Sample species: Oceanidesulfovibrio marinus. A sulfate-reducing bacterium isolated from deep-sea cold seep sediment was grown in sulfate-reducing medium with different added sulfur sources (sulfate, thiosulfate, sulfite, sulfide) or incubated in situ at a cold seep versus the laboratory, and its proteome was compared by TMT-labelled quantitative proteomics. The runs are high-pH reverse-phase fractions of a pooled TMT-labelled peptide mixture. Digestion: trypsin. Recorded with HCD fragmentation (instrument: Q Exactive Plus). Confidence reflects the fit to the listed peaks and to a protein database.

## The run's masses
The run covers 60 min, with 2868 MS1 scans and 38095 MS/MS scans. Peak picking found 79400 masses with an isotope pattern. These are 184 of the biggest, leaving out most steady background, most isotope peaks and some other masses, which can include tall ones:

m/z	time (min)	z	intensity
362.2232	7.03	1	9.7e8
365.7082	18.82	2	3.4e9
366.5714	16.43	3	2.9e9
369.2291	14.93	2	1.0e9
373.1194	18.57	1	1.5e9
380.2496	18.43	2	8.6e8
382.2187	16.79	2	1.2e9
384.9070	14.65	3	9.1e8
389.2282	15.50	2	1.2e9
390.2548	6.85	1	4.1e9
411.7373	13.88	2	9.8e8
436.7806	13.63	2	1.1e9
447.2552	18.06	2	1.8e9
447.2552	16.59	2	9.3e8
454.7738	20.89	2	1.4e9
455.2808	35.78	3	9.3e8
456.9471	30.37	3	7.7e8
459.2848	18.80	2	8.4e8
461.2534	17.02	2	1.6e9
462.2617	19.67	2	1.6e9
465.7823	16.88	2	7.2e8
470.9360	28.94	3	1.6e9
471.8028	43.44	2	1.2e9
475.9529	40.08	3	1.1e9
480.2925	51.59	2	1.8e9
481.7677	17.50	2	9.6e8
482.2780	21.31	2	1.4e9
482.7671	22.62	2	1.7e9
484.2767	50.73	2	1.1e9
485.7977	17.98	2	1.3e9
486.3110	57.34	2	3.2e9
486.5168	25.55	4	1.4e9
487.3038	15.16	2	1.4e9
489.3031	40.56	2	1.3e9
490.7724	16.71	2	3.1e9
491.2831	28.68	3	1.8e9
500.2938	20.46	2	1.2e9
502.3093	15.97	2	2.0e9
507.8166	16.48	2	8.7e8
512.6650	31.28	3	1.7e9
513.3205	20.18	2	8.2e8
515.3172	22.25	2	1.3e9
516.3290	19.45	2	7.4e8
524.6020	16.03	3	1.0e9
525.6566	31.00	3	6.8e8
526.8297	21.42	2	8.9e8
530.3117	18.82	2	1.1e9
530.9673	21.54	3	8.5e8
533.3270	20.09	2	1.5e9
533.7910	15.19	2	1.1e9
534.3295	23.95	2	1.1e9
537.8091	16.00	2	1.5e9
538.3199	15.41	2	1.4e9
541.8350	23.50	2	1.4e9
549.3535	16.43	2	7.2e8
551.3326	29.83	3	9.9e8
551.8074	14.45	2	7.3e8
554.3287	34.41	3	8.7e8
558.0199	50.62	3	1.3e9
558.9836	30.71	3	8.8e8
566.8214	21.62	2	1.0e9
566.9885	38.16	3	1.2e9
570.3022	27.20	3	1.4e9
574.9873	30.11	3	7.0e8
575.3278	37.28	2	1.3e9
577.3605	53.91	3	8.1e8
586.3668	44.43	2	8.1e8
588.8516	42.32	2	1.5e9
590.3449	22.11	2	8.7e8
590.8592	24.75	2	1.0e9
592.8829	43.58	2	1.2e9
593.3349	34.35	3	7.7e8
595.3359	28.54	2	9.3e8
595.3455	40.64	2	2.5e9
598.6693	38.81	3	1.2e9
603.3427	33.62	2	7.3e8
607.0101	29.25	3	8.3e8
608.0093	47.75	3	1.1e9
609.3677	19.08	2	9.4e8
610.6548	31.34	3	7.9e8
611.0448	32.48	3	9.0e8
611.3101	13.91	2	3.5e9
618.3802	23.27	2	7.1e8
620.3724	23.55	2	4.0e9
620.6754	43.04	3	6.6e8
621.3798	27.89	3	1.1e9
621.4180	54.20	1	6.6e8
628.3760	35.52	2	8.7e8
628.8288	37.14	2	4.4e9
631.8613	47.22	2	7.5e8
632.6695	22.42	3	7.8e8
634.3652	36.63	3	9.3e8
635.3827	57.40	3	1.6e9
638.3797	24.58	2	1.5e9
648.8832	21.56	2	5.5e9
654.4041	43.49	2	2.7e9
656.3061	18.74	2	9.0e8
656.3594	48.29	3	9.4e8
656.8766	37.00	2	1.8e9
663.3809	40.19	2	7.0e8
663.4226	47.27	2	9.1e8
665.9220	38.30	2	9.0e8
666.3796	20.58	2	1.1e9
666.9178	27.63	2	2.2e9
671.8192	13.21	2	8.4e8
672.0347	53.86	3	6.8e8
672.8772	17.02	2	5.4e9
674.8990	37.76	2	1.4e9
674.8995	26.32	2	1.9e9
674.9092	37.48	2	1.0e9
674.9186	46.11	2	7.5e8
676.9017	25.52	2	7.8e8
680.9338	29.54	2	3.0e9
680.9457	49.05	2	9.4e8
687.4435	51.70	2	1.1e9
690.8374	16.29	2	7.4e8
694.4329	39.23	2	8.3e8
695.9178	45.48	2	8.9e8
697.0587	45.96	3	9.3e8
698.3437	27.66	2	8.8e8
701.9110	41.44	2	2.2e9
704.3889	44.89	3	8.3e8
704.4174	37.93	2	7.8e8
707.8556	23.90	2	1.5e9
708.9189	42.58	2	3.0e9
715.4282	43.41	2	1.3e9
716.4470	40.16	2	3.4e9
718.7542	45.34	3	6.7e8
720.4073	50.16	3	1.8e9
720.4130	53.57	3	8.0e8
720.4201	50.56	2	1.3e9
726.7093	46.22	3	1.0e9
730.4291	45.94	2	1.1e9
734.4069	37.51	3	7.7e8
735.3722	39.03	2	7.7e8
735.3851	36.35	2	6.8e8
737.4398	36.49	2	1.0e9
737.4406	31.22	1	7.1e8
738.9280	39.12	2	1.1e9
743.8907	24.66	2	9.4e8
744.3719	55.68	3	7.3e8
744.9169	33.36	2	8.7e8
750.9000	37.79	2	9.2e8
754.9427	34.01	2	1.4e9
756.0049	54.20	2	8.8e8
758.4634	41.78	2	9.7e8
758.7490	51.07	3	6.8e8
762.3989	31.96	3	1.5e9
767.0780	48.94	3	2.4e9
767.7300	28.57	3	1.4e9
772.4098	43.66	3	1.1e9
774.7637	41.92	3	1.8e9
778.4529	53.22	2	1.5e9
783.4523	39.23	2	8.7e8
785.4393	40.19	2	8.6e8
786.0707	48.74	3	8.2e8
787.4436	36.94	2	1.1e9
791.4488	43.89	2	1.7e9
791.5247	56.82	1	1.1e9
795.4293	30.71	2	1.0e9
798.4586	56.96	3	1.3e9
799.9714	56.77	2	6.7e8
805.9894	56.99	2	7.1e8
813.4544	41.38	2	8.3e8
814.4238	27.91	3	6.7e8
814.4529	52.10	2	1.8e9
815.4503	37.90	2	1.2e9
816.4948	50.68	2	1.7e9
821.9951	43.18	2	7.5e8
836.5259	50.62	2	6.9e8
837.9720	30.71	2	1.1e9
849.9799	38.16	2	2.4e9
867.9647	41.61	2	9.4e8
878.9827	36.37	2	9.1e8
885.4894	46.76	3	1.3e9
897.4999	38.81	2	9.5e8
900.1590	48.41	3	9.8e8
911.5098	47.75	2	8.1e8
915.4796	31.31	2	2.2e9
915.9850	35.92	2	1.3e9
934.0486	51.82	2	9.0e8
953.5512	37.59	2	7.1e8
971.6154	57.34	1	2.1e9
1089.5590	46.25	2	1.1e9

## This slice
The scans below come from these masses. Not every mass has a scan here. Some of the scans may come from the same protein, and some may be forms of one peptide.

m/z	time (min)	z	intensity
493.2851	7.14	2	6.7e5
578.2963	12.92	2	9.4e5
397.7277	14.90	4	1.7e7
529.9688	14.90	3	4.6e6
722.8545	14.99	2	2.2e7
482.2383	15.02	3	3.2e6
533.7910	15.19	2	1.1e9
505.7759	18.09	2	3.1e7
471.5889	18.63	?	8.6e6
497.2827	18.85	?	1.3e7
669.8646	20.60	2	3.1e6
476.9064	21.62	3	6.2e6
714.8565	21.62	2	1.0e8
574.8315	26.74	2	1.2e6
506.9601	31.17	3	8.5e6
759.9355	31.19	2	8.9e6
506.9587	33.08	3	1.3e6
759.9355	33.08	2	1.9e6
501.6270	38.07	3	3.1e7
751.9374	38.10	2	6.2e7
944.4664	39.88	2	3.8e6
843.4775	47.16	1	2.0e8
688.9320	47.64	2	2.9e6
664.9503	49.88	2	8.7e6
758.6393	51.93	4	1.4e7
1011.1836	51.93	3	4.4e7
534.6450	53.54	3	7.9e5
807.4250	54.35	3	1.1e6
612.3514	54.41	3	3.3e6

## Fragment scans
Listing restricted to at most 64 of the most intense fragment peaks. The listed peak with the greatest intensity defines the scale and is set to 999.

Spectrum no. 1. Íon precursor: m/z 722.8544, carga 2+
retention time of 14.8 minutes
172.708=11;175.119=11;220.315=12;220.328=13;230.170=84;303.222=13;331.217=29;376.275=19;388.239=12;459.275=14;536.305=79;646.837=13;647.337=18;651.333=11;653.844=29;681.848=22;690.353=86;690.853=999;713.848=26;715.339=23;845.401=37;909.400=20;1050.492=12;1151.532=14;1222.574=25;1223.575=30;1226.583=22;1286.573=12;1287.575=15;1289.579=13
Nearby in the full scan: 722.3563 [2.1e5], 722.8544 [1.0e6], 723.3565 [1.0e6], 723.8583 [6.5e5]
Rank 1: (tmt)-TGAGMM(ox)DC(cam)K(tmt), probability 85%
Labelled peaks:
- intact tag, 230.170
- a1, 303.222
- b1, 331.217
- y1, 376.275
- b2, 388.239
- b3, 459.275
- y2, 536.305
- b5, 647.337
- y3, 651.333
- p-64^2, 690.853
- p-18^2, 713.848
- b7-64, 845.401
- b7, 909.400
- y8-64, 1050.492

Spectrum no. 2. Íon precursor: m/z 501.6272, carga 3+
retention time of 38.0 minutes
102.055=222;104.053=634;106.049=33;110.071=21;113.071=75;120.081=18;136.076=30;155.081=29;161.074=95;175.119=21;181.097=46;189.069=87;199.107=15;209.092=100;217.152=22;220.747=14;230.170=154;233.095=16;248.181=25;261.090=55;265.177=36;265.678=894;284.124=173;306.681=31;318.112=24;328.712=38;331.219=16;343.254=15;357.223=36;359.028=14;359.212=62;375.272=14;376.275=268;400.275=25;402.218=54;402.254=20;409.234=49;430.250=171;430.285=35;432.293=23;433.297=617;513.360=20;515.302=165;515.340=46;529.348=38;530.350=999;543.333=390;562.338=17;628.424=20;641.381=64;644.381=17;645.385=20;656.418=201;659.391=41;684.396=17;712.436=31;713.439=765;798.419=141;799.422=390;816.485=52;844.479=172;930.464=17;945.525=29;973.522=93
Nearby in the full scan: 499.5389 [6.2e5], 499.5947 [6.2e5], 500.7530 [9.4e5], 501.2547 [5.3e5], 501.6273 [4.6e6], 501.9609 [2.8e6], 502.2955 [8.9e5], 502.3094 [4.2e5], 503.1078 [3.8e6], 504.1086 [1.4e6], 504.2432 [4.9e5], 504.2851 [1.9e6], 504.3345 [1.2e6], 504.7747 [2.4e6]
Rank 1: (tmt)-EALLGMEPGK(tmt), probability 99%
Labelled peaks:
- E immonium, 102.055
- M immonium, 104.053
- internal-PG, 155.081
- internal-GM-28, 161.074
- internal-GM, 189.069
- y2^2, 217.152
- intact tag, 230.170
- internal-ME-28, 233.095
- internal-ME, 261.090
- y3^2, 265.678
- internal-EPG, 284.124
- internal-GME, 318.112
- a1, 331.219
- b1, 359.212
- y1, 376.275
- a2, 402.254
- b2, 430.250
- y2, 433.297
- a3, 515.340
- y3, 530.350
- b3, 543.333
- a4, 628.424
- y4-18, 641.381
- b4, 656.418
- y4, 659.391
- b5, 713.439
- a6, 816.485
- b6, 844.479
- a7, 945.525
- b7, 973.522

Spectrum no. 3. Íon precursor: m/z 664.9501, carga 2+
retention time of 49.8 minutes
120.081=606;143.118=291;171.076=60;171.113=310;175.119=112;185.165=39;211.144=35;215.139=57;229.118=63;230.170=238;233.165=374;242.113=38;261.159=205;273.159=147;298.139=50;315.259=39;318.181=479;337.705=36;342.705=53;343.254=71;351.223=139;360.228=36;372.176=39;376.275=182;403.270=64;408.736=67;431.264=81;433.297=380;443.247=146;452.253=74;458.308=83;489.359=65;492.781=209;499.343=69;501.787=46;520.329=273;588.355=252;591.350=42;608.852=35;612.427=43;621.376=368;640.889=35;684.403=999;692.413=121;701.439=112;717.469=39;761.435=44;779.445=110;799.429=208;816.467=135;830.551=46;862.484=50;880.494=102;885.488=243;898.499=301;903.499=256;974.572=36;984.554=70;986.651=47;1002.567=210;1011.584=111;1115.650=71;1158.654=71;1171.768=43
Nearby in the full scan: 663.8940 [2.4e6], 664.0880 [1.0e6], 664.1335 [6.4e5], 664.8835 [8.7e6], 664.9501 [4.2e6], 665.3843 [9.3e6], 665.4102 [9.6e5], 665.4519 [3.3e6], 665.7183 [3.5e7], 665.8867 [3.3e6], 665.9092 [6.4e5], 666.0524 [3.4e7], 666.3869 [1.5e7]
Rank 1: (tmt)-IGVIVELK(tmt), probability 90%
Labelled peaks:
- intact tag, 230.170
- a1, 315.259
- b1, 343.254
- y1, 376.275
- y2, 489.359
- b3, 499.343
- b4, 612.427
- y4, 717.469
- y5, 830.551
- y7, 986.651

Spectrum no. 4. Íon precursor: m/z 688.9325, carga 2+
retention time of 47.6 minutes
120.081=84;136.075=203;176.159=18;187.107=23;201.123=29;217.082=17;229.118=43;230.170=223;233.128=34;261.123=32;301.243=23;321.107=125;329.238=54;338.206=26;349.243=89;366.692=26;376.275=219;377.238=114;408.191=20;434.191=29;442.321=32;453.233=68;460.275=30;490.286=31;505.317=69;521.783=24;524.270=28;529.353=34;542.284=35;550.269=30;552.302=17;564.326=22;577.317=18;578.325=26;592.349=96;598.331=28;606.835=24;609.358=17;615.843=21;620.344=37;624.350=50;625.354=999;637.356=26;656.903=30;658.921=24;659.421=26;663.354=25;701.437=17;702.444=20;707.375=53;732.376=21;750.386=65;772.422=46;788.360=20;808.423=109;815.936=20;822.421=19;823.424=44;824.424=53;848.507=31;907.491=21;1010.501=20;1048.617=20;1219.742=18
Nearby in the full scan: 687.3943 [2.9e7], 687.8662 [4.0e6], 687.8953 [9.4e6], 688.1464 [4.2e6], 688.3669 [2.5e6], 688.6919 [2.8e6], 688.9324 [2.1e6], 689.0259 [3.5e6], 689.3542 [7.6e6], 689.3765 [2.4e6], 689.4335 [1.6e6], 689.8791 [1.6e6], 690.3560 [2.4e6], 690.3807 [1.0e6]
Rank 1: (tmt)-VLSPFIDK(tmt), probability 90%
Labelled peaks:
- F immonium, 120.081
- intact tag, 230.170
- a1, 301.243
- b1, 329.238
- y1, 376.275
- b2, 442.321
- b3, 529.353
- y5, 848.507
- y7, 1048.617

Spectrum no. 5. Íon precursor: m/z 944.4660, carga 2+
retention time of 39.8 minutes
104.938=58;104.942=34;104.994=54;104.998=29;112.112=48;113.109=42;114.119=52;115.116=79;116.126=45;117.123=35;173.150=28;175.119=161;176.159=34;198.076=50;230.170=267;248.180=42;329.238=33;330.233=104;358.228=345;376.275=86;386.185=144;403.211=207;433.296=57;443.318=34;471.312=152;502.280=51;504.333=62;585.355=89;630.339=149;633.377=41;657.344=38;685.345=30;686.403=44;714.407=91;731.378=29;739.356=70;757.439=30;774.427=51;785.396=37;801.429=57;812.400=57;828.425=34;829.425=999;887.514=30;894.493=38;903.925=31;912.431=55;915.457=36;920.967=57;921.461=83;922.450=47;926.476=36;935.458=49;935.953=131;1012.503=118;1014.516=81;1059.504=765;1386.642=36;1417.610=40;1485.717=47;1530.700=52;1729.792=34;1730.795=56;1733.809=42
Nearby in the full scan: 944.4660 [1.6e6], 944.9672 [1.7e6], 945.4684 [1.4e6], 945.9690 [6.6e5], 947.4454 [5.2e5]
Rank 1: no peptide assigned

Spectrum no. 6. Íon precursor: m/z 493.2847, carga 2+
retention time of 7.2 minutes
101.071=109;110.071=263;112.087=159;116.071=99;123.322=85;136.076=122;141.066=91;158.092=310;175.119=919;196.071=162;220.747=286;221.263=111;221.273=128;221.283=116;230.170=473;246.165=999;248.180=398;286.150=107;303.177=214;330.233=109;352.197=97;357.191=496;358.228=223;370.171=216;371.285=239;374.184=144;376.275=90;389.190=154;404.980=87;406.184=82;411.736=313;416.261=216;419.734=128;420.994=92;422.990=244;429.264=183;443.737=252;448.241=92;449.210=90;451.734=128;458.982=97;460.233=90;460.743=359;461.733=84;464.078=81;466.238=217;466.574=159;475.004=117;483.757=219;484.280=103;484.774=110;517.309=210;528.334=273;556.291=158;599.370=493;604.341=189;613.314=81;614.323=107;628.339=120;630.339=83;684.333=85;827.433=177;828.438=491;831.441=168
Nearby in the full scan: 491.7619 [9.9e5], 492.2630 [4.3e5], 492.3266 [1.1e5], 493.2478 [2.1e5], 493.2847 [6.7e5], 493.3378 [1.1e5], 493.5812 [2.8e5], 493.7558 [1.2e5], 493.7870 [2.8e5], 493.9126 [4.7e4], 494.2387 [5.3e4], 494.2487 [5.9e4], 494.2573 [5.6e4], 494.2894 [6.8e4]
Rank 1: no confident match

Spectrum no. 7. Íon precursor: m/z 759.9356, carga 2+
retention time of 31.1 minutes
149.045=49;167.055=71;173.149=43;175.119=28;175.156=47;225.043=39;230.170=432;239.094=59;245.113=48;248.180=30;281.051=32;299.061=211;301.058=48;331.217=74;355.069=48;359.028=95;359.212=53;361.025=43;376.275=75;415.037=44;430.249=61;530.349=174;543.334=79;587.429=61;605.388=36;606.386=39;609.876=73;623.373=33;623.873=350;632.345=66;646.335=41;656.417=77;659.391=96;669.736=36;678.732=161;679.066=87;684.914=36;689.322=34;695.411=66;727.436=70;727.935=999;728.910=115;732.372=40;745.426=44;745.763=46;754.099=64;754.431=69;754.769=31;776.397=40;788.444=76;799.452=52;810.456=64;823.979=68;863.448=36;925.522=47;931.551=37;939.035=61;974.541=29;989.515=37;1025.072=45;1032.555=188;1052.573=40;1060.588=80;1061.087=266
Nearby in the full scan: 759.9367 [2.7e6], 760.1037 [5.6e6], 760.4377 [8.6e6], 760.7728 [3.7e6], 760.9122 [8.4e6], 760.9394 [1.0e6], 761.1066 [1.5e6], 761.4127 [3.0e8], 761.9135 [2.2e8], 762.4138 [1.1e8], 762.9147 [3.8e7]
Relative to scan 2, the neutral mass is about 16.00 Da heavier. The peaks in common include that scan's b1, b2, b3, b4, y1, y3 and y4. Moved by the same mass: that scan's b7 to 989.515.
Rank 1: (tmt)-EALLGM(ox)EPGK(tmt), probability 90%
Labelled peaks:
- intact tag, 230.170
- a1, 331.217
- b1, 359.212
- y1, 376.275
- b2, 430.249
- y3, 530.349
- b3, 543.334
- b4, 656.417
- y4, 659.391
- p-64^2, 727.935
- y6-64, 799.452
- y6, 863.448
- b7-64, 925.522
- b7, 989.515

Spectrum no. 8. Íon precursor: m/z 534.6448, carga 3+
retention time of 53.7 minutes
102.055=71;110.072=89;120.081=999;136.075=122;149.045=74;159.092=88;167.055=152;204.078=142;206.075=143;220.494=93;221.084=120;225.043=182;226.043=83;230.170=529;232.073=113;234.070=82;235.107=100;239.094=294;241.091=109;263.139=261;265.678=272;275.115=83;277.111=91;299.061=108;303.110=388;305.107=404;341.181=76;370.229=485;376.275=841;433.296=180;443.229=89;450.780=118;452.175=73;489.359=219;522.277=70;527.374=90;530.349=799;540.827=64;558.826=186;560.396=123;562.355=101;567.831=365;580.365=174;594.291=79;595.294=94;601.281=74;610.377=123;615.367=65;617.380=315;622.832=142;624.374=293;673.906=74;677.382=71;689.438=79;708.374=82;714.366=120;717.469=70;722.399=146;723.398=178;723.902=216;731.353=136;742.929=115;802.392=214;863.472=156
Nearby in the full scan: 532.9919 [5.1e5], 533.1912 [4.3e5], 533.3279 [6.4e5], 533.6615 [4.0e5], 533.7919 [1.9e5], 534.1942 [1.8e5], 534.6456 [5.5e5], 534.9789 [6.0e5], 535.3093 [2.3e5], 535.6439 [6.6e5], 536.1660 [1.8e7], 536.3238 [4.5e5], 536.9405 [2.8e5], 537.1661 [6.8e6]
Rank 1: unidentified

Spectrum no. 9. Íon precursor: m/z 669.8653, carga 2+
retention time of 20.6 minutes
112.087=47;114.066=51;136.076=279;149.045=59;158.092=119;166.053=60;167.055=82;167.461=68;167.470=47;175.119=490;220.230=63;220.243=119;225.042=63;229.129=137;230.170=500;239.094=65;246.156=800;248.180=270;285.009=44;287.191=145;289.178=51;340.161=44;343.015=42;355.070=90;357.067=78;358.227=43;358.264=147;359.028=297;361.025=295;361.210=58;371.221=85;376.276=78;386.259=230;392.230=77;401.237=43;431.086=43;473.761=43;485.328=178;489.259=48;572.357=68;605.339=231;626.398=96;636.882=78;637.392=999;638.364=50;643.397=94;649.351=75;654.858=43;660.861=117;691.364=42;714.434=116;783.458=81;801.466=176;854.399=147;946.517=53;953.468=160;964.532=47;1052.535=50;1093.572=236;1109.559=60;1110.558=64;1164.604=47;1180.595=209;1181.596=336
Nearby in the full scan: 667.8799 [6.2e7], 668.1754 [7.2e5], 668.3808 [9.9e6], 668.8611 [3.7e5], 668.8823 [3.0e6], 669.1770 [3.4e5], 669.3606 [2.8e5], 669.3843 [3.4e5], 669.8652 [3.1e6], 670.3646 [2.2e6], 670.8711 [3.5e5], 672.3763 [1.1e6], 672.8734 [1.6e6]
Rank 1: (tmt)-GVVSAASYEAR, probability 99%
Labelled peaks:
- R-17 immonium, 112.087
- Y immonium, 136.076
- y1-17, 158.092
- y1, 175.119
- y2-17, 229.129
- intact tag, 230.170
- y2, 246.156
- b1, 287.191
- a2, 358.264
- b2, 386.259
- b3, 485.328
- b4, 572.357
- b5, 643.397
- p-18^2, 660.861
- b6, 714.434
- b7-18, 783.458
- b7, 801.466
- y8, 854.399
- b8-18, 946.517
- y9, 953.468
- b8, 964.532
- y10, 1052.535
- b9, 1093.572
- b10, 1164.604

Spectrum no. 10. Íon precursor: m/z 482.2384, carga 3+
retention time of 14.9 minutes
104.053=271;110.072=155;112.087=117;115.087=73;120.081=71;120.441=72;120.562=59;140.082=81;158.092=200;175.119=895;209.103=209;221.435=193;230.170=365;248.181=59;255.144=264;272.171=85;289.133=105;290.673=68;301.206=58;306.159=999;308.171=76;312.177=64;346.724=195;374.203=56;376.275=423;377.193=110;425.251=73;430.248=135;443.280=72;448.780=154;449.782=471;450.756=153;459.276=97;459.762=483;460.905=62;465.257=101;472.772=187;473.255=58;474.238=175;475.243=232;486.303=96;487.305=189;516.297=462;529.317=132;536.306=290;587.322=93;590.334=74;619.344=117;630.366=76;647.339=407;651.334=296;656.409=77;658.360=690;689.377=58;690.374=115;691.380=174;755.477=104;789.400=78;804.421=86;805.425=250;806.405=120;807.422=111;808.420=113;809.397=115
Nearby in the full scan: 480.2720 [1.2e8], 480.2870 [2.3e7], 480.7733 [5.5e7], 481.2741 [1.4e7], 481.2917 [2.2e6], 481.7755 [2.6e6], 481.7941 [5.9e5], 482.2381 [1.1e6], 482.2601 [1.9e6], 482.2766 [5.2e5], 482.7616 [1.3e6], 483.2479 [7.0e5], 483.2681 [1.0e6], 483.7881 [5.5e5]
The same neutral mass as scan 1, in a different charge state and at about the same time. Shared peaks include that scan's b3, b5, y1, y2 and y3.
Rank 1: (tmt)-TGAGMM(ox)DC(cam)K(tmt), probability 98%
Labelled peaks:
- M immonium, 104.053
- intact tag, 230.170
- y1, 376.275
- b3, 459.276
- p-64^3, 460.905
- b4, 516.297
- y2, 536.306
- a5, 619.344
- b5, 647.339
- y3, 651.334

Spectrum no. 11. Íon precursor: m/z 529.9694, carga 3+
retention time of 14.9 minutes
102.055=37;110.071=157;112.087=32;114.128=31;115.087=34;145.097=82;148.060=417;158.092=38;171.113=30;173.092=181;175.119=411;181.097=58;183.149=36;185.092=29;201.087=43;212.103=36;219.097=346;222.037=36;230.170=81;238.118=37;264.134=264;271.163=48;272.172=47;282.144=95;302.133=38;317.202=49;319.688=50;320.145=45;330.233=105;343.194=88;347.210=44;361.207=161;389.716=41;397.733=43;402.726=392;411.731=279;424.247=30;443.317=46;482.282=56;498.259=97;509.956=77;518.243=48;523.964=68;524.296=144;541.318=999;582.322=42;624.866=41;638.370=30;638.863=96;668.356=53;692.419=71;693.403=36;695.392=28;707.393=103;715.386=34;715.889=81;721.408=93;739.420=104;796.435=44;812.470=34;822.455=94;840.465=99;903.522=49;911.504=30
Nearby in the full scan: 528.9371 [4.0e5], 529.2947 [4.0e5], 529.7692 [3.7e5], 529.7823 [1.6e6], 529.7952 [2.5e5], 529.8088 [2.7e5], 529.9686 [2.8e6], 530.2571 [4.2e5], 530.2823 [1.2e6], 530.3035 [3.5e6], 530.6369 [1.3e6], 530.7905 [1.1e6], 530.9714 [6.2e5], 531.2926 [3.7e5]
Rank 1: (tmt)-SPDRPNPIGLHR, probability 99%
Labelled peaks:
- H immonium, 110.071
- R-17 immonium, 112.087
- y1-17, 158.092
- y1, 175.119
- intact tag, 230.170
- b1, 317.202
- b4^2, 343.194
- y4, 482.282
- p-18^3, 523.964
- p-17^3, 524.296
- b9^2, 582.322
- b10^2, 638.863
- b4-17, 668.356
- y6, 692.419
- b11^2, 707.393
- y8, 903.522

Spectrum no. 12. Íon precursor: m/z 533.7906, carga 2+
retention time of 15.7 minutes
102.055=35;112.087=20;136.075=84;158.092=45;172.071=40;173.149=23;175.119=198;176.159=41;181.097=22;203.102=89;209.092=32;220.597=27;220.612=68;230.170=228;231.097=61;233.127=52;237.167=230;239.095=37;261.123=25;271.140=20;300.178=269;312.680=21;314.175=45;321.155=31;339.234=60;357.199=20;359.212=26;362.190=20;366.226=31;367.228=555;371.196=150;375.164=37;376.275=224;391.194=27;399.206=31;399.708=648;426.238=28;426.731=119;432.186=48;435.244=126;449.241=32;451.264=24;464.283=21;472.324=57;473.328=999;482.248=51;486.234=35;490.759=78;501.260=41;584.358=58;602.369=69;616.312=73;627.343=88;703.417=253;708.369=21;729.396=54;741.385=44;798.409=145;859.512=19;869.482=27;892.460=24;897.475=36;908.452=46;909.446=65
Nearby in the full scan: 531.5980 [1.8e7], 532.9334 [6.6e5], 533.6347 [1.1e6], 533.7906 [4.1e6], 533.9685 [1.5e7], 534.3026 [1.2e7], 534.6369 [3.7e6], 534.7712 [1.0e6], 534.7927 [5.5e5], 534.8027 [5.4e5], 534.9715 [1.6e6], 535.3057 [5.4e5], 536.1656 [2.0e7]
Rank 1: unknown

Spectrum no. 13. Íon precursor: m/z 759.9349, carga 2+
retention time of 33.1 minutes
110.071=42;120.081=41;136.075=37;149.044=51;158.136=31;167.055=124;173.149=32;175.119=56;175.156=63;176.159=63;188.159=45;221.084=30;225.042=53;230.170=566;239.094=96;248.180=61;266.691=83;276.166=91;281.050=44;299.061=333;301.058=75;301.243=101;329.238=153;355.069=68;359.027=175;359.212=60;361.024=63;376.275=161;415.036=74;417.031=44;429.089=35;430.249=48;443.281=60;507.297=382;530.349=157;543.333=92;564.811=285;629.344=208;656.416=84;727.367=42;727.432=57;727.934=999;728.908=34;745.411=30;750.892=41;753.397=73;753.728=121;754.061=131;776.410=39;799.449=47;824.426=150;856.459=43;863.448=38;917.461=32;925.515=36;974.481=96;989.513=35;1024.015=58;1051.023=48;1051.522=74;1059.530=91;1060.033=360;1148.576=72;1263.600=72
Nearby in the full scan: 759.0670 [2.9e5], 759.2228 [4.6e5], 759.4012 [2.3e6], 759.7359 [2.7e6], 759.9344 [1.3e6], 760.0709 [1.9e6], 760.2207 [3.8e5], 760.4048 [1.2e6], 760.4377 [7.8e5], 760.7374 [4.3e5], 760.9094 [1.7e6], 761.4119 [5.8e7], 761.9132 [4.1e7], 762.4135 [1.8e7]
The same precursor as scan 7, but 2 min later. Recurring here: that scan's b1, b2, b3, b4, b7, y1, y3 and y6.
Rank 1: (tmt)-EALLGM(ox)EPGK(tmt), probability 90%
Labelled peaks:
- intact tag, 230.170
- b1, 359.212
- y1, 376.275
- b2, 430.249
- y3, 530.349
- b3, 543.333
- b4, 656.416
- p-64^2, 727.934
- y6-64, 799.449
- y6, 863.448
- b7-64, 925.515
- b7, 989.513

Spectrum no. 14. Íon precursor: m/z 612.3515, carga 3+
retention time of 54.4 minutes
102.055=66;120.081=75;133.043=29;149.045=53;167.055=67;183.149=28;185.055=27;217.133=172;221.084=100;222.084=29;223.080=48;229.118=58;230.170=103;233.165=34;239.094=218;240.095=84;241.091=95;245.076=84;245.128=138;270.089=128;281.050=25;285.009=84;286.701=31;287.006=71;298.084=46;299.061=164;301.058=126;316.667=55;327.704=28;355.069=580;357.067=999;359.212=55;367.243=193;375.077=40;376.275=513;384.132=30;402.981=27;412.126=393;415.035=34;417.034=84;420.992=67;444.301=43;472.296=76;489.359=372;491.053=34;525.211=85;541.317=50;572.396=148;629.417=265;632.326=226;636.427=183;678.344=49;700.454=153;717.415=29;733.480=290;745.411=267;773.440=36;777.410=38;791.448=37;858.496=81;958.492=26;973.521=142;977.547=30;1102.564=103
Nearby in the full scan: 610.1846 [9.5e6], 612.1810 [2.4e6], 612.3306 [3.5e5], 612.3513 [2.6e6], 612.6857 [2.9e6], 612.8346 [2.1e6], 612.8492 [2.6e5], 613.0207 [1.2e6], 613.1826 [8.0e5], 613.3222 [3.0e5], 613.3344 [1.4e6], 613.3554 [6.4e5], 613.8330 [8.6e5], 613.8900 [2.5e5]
Rank 1: (tmt)-EIC(cam)LLDQ(deam)PFIK(tmt), probability 99%
Labelled peaks:
- E immonium, 102.055
- F immonium, 120.081
- C(cam) immonium, 133.043
- intact tag, 230.170
- b1, 359.212
- y4^2, 367.243
- y1, 376.275
- a2, 444.301
- b2, 472.296
- y2, 489.359
- b3, 632.326
- y3, 636.427
- a4, 717.415
- y4, 733.480
- b4, 745.411
- b5, 858.496
- b6, 973.521
- y6, 977.547
- b7, 1102.564

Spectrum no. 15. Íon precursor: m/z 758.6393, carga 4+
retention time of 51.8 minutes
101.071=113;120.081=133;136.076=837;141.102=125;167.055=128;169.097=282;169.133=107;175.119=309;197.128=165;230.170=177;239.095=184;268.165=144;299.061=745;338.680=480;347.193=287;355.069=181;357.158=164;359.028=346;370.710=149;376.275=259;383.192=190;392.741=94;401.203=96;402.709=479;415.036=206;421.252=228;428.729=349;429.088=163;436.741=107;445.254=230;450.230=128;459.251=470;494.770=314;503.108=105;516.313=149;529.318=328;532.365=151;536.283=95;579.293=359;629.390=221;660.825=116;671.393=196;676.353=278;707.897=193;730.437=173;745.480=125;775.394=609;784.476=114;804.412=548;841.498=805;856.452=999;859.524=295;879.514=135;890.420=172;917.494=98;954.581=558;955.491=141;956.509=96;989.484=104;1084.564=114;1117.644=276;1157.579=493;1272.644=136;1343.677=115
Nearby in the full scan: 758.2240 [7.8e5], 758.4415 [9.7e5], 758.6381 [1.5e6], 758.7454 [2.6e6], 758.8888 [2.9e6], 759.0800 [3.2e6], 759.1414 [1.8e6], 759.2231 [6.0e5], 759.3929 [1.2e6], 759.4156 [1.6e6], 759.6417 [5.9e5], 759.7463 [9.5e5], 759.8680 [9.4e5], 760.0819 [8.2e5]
Rank 1: (tmt)-DIAM(ox)QIAASSPVC(cam)VASTEVPQDLLDR, probability 90%
Labelled peaks:
- Q immonium, 101.071
- y1, 175.119
- intact tag, 230.170
- internal-PVC(cam), 357.158
- y7^2, 428.729
- y4, 516.313
- b3, 529.318
- b4, 676.353
- b5, 804.412
- y7, 856.452
- b6, 917.494
- y9, 1084.564
- y11, 1272.644
- y12, 1343.677
Further peaks fit a co-eluting peptide: (tmt)-QIAELGIYPAVDPLDSTSR/3 at m/z 758.75, with y4 450.230, b4 671.393, y7 775.394, b5 784.476, b6 841.498, y8 890.420, b7 954.581, y9 989.484, b8 1117.644, y11 1157.579

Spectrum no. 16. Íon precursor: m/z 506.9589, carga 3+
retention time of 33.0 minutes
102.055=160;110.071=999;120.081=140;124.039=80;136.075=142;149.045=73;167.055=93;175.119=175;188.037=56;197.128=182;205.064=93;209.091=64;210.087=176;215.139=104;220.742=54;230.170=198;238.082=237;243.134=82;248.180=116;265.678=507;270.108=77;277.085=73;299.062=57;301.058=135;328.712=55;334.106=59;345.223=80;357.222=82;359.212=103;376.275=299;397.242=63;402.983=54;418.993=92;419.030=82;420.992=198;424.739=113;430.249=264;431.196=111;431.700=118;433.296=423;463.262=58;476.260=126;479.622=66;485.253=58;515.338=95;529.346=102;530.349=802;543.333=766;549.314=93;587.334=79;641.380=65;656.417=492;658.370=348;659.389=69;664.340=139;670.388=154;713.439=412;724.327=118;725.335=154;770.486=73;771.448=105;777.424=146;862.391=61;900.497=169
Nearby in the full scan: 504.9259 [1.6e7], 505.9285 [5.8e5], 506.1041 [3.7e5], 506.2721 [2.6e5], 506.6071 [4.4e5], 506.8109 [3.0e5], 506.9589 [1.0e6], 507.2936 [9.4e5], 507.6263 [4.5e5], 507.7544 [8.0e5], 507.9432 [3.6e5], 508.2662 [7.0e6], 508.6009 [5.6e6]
The same neutral mass as scan 13, in a different charge state and at about the same time. Shared peaks include scan 13's b1, b2, b3, b4, y1 and y3.
Rank 1: (tmt)-EALLGM(ox)EPGK(tmt), probability 99%
Labelled peaks:
- E immonium, 102.055
- intact tag, 230.170
- y3^2, 265.678
- internal-GM(ox)E, 334.106
- b1, 359.212
- y1, 376.275
- b2, 430.249
- y2, 433.296
- a3, 515.338
- y3, 530.349
- b3, 543.333
- y4-18, 641.380
- b4, 656.417
- y4, 659.389
- b5, 713.439

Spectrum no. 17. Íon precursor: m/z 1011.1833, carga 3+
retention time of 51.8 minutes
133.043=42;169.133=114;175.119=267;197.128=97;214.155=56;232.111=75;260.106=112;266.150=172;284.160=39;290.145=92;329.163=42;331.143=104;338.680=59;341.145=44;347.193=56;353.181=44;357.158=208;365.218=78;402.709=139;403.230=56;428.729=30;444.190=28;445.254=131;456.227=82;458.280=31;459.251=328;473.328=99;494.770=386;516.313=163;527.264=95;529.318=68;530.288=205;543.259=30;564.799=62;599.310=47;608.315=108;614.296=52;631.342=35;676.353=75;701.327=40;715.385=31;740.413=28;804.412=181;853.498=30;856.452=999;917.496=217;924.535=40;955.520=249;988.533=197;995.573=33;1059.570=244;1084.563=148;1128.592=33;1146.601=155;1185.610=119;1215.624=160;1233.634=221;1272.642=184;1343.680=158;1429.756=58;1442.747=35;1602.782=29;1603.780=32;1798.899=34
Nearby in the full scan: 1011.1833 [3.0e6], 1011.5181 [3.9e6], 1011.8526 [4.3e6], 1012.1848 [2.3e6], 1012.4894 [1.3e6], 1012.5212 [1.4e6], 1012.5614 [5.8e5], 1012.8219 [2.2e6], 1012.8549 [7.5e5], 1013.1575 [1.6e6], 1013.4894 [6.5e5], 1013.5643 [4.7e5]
The same neutral mass as scan 15, at another charge and at about the same time. Recurring here: scan 15's b6, y1, y4, y7, y7^2, y9, y11 and y12.
Rank 1: (tmt)-DIAM(ox)QIAASSPVC(cam)VASTEVPQDLLDR, probability 99%
Labelled peaks:
- C(cam) immonium, 133.043
- internal-PV-28, 169.133
- y1, 175.119
- internal-PV, 197.128
- internal-VC(cam)-28, 232.111
- internal-VC(cam), 260.106
- internal-SPV-18, 266.150
- internal-SPV, 284.160
- y2, 290.145
- internal-C(cam)VA, 331.143
- internal-PQD, 341.145
- internal-PVC(cam), 357.158
- y3, 403.230
- y7^2, 428.729
- internal-SPVC(cam), 444.190
- internal-PVC(cam)V, 456.227
- b2, 458.280
- y4, 516.313
- internal-PVC(cam)VA, 527.264
- b3, 529.318
- internal-PVC(cam)VAS, 614.296
- y5, 631.342
- b4, 676.353
- b5-64, 740.413
- b5, 804.412
- b6-64, 853.498
- y7, 856.452
- b6, 917.496
- b7-64, 924.535
- y8, 955.520
- b7, 988.533
- b8-64, 995.573
- b8, 1059.570
- y9, 1084.563
- b9-18, 1128.592
- b9, 1146.601
- y10, 1185.610
- b10-18, 1215.624
- b10, 1233.634
- y11, 1272.642
- y12, 1343.680
- b12, 1429.756
- y13, 1442.747
- y14, 1602.782
- y14 iso1, 1603.780
- y16, 1798.899

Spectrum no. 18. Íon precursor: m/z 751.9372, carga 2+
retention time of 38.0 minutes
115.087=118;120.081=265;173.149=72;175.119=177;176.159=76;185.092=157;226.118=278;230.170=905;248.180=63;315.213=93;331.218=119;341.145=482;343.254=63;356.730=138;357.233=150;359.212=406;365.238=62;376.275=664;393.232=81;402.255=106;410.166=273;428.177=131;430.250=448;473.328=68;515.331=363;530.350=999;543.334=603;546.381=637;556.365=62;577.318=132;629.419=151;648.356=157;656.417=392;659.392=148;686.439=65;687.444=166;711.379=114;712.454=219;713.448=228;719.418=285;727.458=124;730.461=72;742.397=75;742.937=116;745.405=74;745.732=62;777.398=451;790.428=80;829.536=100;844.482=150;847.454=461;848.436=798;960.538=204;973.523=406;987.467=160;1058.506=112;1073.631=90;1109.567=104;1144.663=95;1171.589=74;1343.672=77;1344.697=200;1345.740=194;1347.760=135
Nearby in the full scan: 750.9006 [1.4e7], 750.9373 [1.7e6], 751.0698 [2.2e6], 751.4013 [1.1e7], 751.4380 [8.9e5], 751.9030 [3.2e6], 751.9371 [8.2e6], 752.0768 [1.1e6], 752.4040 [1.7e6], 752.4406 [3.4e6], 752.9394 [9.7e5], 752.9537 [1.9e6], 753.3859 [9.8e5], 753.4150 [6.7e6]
Same neutral mass as scan 2, in a different charge state and at about the same time. Shared peaks include scan 2's b2, b3, b4, b6, b7, y1, y3 and y4.
Rank 1: (tmt)-EALLGMEPGK(tmt), probability 99%
Labelled peaks:
- intact tag, 230.170
- a1, 331.218
- b1, 359.212
- y1, 376.275
- a2, 402.255
- b2, 430.250
- y3, 530.350
- b3, 543.334
- b4, 656.417
- y4, 659.392
- p-18^2, 742.937
- y5, 790.428
- b6, 844.482
- y6, 847.454
- y7, 960.538
- b7, 973.523
- y8, 1073.631
- y9, 1144.663

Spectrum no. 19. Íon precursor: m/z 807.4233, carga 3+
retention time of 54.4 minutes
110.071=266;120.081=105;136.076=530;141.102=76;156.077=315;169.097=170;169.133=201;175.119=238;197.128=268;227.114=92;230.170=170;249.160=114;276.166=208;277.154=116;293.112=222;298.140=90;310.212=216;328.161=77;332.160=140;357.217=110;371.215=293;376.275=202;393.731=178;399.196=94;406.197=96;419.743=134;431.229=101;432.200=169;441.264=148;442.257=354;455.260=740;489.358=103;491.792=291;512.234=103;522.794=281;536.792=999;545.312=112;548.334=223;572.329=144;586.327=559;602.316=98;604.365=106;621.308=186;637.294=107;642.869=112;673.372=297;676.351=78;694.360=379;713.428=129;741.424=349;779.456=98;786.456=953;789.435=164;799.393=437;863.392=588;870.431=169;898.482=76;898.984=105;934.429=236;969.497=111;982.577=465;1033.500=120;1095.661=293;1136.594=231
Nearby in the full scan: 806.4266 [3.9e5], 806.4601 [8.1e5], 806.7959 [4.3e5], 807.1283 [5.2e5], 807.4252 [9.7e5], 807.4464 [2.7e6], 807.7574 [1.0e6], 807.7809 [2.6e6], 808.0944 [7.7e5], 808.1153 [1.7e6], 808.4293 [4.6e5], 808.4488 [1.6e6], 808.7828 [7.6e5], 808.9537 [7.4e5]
Rank 1: (tmt)-SLDQLPVLYEVAPESLM(ox)DR, probability 99%
Labelled peaks:
- Y immonium, 136.076
- y1, 175.119
- intact tag, 230.170
- internal-APE, 298.140
- internal-LPV, 310.212
- internal-LYE, 406.197
- y7^2, 432.200
- b3, 545.312
- internal-PVLYE, 602.316
- y5, 637.294
- b4, 673.372
- b5, 786.456
- y7-64, 799.393
- y7, 863.392
- y8-64, 870.431
- y8, 934.429
- y9-64, 969.497
- b7, 982.577
- y9, 1033.500
- b8, 1095.661

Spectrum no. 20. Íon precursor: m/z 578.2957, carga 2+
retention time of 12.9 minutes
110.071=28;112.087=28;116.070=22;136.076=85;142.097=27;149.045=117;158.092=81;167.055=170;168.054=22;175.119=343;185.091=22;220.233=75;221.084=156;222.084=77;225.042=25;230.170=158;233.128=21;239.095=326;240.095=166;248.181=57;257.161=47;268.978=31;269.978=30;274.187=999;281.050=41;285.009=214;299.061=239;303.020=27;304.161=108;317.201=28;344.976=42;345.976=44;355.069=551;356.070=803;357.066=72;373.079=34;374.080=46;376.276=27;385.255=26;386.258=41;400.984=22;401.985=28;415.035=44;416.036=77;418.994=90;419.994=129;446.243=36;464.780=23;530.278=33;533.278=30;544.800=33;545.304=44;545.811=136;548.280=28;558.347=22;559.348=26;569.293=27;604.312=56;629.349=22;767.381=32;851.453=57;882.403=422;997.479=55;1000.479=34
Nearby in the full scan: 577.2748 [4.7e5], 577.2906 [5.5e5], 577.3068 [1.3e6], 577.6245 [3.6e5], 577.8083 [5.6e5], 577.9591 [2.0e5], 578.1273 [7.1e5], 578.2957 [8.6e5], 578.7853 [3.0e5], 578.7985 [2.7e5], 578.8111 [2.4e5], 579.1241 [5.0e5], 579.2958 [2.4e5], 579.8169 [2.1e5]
Rank 1: (tmt)-SESAYDVR, probability 99%
Labelled peaks:
- R-17 immonium, 112.087
- Y immonium, 136.076
- y1-17, 158.092
- y1, 175.119
- intact tag, 230.170
- y2-17, 257.161
- y2, 274.187
- b1, 317.201
- b2, 446.243
- b3, 533.278
- p-18^2, 569.293
- b4, 604.312
- b5, 767.381
- b6, 882.403

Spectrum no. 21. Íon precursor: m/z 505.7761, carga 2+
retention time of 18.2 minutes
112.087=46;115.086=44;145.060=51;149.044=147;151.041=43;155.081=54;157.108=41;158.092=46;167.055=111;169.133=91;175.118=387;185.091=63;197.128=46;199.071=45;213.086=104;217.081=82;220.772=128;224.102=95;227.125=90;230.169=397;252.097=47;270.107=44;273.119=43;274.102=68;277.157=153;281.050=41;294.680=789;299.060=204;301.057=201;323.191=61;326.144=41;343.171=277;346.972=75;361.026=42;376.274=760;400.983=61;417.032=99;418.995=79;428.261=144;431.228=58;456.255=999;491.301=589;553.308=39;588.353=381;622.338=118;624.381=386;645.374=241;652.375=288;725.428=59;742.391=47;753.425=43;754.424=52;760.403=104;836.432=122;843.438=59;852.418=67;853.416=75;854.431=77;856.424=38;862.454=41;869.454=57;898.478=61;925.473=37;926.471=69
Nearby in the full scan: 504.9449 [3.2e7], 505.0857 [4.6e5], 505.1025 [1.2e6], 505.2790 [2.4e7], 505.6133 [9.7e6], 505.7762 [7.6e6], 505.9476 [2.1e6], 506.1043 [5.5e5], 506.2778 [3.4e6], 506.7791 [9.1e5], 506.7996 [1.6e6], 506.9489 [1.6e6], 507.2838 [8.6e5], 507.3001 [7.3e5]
Rank 1: (tmt)-SFSAVDR, probability 90%
Labelled peaks:
- R-17 immonium, 112.087
- y1-18, 157.108
- y1-17, 158.092
- y1, 175.118
- intact tag, 230.169
- y2-17, 273.119
- b4, 622.338
- b6, 836.432

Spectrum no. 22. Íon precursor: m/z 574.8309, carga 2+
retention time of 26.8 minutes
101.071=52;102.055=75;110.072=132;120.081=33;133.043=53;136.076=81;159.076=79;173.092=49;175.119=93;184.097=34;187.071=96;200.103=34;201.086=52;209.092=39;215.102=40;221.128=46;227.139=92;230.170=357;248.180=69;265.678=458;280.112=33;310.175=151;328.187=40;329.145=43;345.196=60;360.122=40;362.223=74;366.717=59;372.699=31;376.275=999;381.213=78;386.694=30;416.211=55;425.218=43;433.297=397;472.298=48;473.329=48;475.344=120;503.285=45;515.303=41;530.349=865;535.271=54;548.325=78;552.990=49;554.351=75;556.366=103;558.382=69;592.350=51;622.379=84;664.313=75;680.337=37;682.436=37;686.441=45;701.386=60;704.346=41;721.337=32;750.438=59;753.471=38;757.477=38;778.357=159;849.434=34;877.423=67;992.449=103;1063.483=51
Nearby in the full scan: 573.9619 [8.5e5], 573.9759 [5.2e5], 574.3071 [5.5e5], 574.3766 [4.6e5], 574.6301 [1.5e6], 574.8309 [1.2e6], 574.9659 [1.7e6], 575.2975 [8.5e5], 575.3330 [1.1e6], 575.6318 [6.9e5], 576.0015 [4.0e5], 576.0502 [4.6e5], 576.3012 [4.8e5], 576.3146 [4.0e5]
Rank 1: (ac)-AITAQM(ox)VK(tmt), probability 99%
Labelled peaks:
- Q immonium, 101.071
- b2, 227.139
- intact tag, 230.170
- b3-18, 310.175
- b3, 328.187
- y1, 376.275
- b4-18, 381.213
- y2, 475.344
- y3-64, 558.382
- y3, 622.379
- y4-64, 686.441
- y4, 750.438
- y5-64, 757.477

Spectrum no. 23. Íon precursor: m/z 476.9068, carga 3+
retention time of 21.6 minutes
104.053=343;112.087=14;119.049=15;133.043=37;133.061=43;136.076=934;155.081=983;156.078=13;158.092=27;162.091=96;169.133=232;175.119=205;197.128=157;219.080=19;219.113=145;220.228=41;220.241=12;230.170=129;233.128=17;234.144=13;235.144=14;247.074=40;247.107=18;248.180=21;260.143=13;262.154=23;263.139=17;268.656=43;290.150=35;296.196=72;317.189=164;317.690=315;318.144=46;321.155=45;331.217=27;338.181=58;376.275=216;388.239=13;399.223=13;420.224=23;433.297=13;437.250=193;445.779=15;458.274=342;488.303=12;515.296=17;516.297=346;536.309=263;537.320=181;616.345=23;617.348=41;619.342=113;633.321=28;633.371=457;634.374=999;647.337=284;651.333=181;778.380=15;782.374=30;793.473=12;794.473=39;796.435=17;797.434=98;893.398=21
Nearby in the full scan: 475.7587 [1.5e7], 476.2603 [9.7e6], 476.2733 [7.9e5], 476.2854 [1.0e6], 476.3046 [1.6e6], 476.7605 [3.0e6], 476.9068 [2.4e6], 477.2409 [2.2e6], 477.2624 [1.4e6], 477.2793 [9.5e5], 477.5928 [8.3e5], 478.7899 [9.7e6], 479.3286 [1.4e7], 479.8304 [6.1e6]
Against scan 10, this peptide measures about 15.99 Da lighter. Recurring here: scan 10's b4, b5, y1, y2 and y3.
Rank 1: (tmt)-TGAGMMDC(cam)K(tmt), probability 99%
Labelled peaks:
- M immonium, 104.053
- C(cam) immonium, 133.043
- intact tag, 230.170
- y2-17^2, 260.143
- y2^2, 268.656
- b1, 331.217
- y1, 376.275
- b2, 388.239
- a4, 488.303
- b4, 516.297
- y2, 536.309
- a5, 619.342
- y3-18, 633.321
- b5, 647.337
- y3, 651.333
- b6, 778.380
- y4, 782.374
- b7, 893.398

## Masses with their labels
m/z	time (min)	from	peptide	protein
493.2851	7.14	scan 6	unlabelled	-
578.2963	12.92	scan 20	(tmt)-SESAYDVR	Metal-dependent hydrolase (A0ABX6NB52)
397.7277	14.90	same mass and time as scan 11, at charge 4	(tmt)-SPDRPNPIGLHR	tsaA
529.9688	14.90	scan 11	(tmt)-SPDRPNPIGLHR	tsaA
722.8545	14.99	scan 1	(tmt)-TGAGMM(ox)DC(cam)K(tmt)	tsf
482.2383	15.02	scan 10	(tmt)-TGAGMM(ox)DC(cam)K(tmt)	tsf
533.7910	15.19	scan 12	unlabelled	-
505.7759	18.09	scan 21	(tmt)-SFSAVDR	Metal-dependent hydrolase (A0ABX6NB52)
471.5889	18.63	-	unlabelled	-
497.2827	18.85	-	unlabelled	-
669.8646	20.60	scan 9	(tmt)-GVVSAASYEAR	dinB
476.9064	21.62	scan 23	(tmt)-TGAGMMDC(cam)K(tmt)	tsf
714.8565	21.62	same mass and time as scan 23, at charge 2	(tmt)-TGAGMMDC(cam)K(tmt)	tsf
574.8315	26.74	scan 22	(ac)-AITAQM(ox)VK(tmt)	tsf
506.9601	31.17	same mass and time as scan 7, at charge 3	(tmt)-EALLGM(ox)EPGK(tmt)	tsaA
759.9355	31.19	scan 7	(tmt)-EALLGM(ox)EPGK(tmt)	tsaA
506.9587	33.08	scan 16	(tmt)-EALLGM(ox)EPGK(tmt)	tsaA
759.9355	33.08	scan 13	(tmt)-EALLGM(ox)EPGK(tmt)	tsaA
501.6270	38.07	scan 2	(tmt)-EALLGMEPGK(tmt)	tsaA
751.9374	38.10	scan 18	(tmt)-EALLGMEPGK(tmt)	tsaA
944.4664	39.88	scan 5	unlabelled	-
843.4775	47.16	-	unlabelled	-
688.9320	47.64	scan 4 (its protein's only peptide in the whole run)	(tmt)-VLSPFIDK(tmt)	Amidoligase (A0ABX6NKA6) (rests on one peptide)
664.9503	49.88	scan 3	(tmt)-IGVIVELK(tmt)	tsf
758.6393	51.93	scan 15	(tmt)-DIAM(ox)QIAASSPVC(cam)VASTEVPQDLLDR	tsf
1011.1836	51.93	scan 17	(tmt)-DIAM(ox)QIAASSPVC(cam)VASTEVPQDLLDR	tsf
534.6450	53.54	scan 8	unlabelled	-
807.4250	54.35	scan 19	(tmt)-SLDQLPVLYEVAPESLM(ox)DR	Metal-dependent hydrolase (A0ABX6NB52)
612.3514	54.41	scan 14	(tmt)-EIC(cam)LLDQ(deam)PFIK(tmt)	tsf

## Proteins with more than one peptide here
- Scans 1, 3, 10, 14, 15, 17, 22 and 23: 5 peptides of Elongation factor Ts (tsf, A0A6P1ZKE4). These scans cover residues 2-9, 15-23, 174-181, 199-224 and 257-267 of its 303 residues.
- Scans 2, 7, 11, 13, 16 and 18: 2 peptides of tRNA (N6-threonylcarbamoyladenosine(37)-N6)-methyltransferase TrmO (tsaA, A0A6P1ZH42). These scans cover residues 42-51 and 87-98 of its 141 residues.
- Scans 19, 20 and 21: 3 peptides of Metal-dependent hydrolase (E8L03_02245, A0ABX6NB52). These scans cover residues 213-246 of its 348 residues.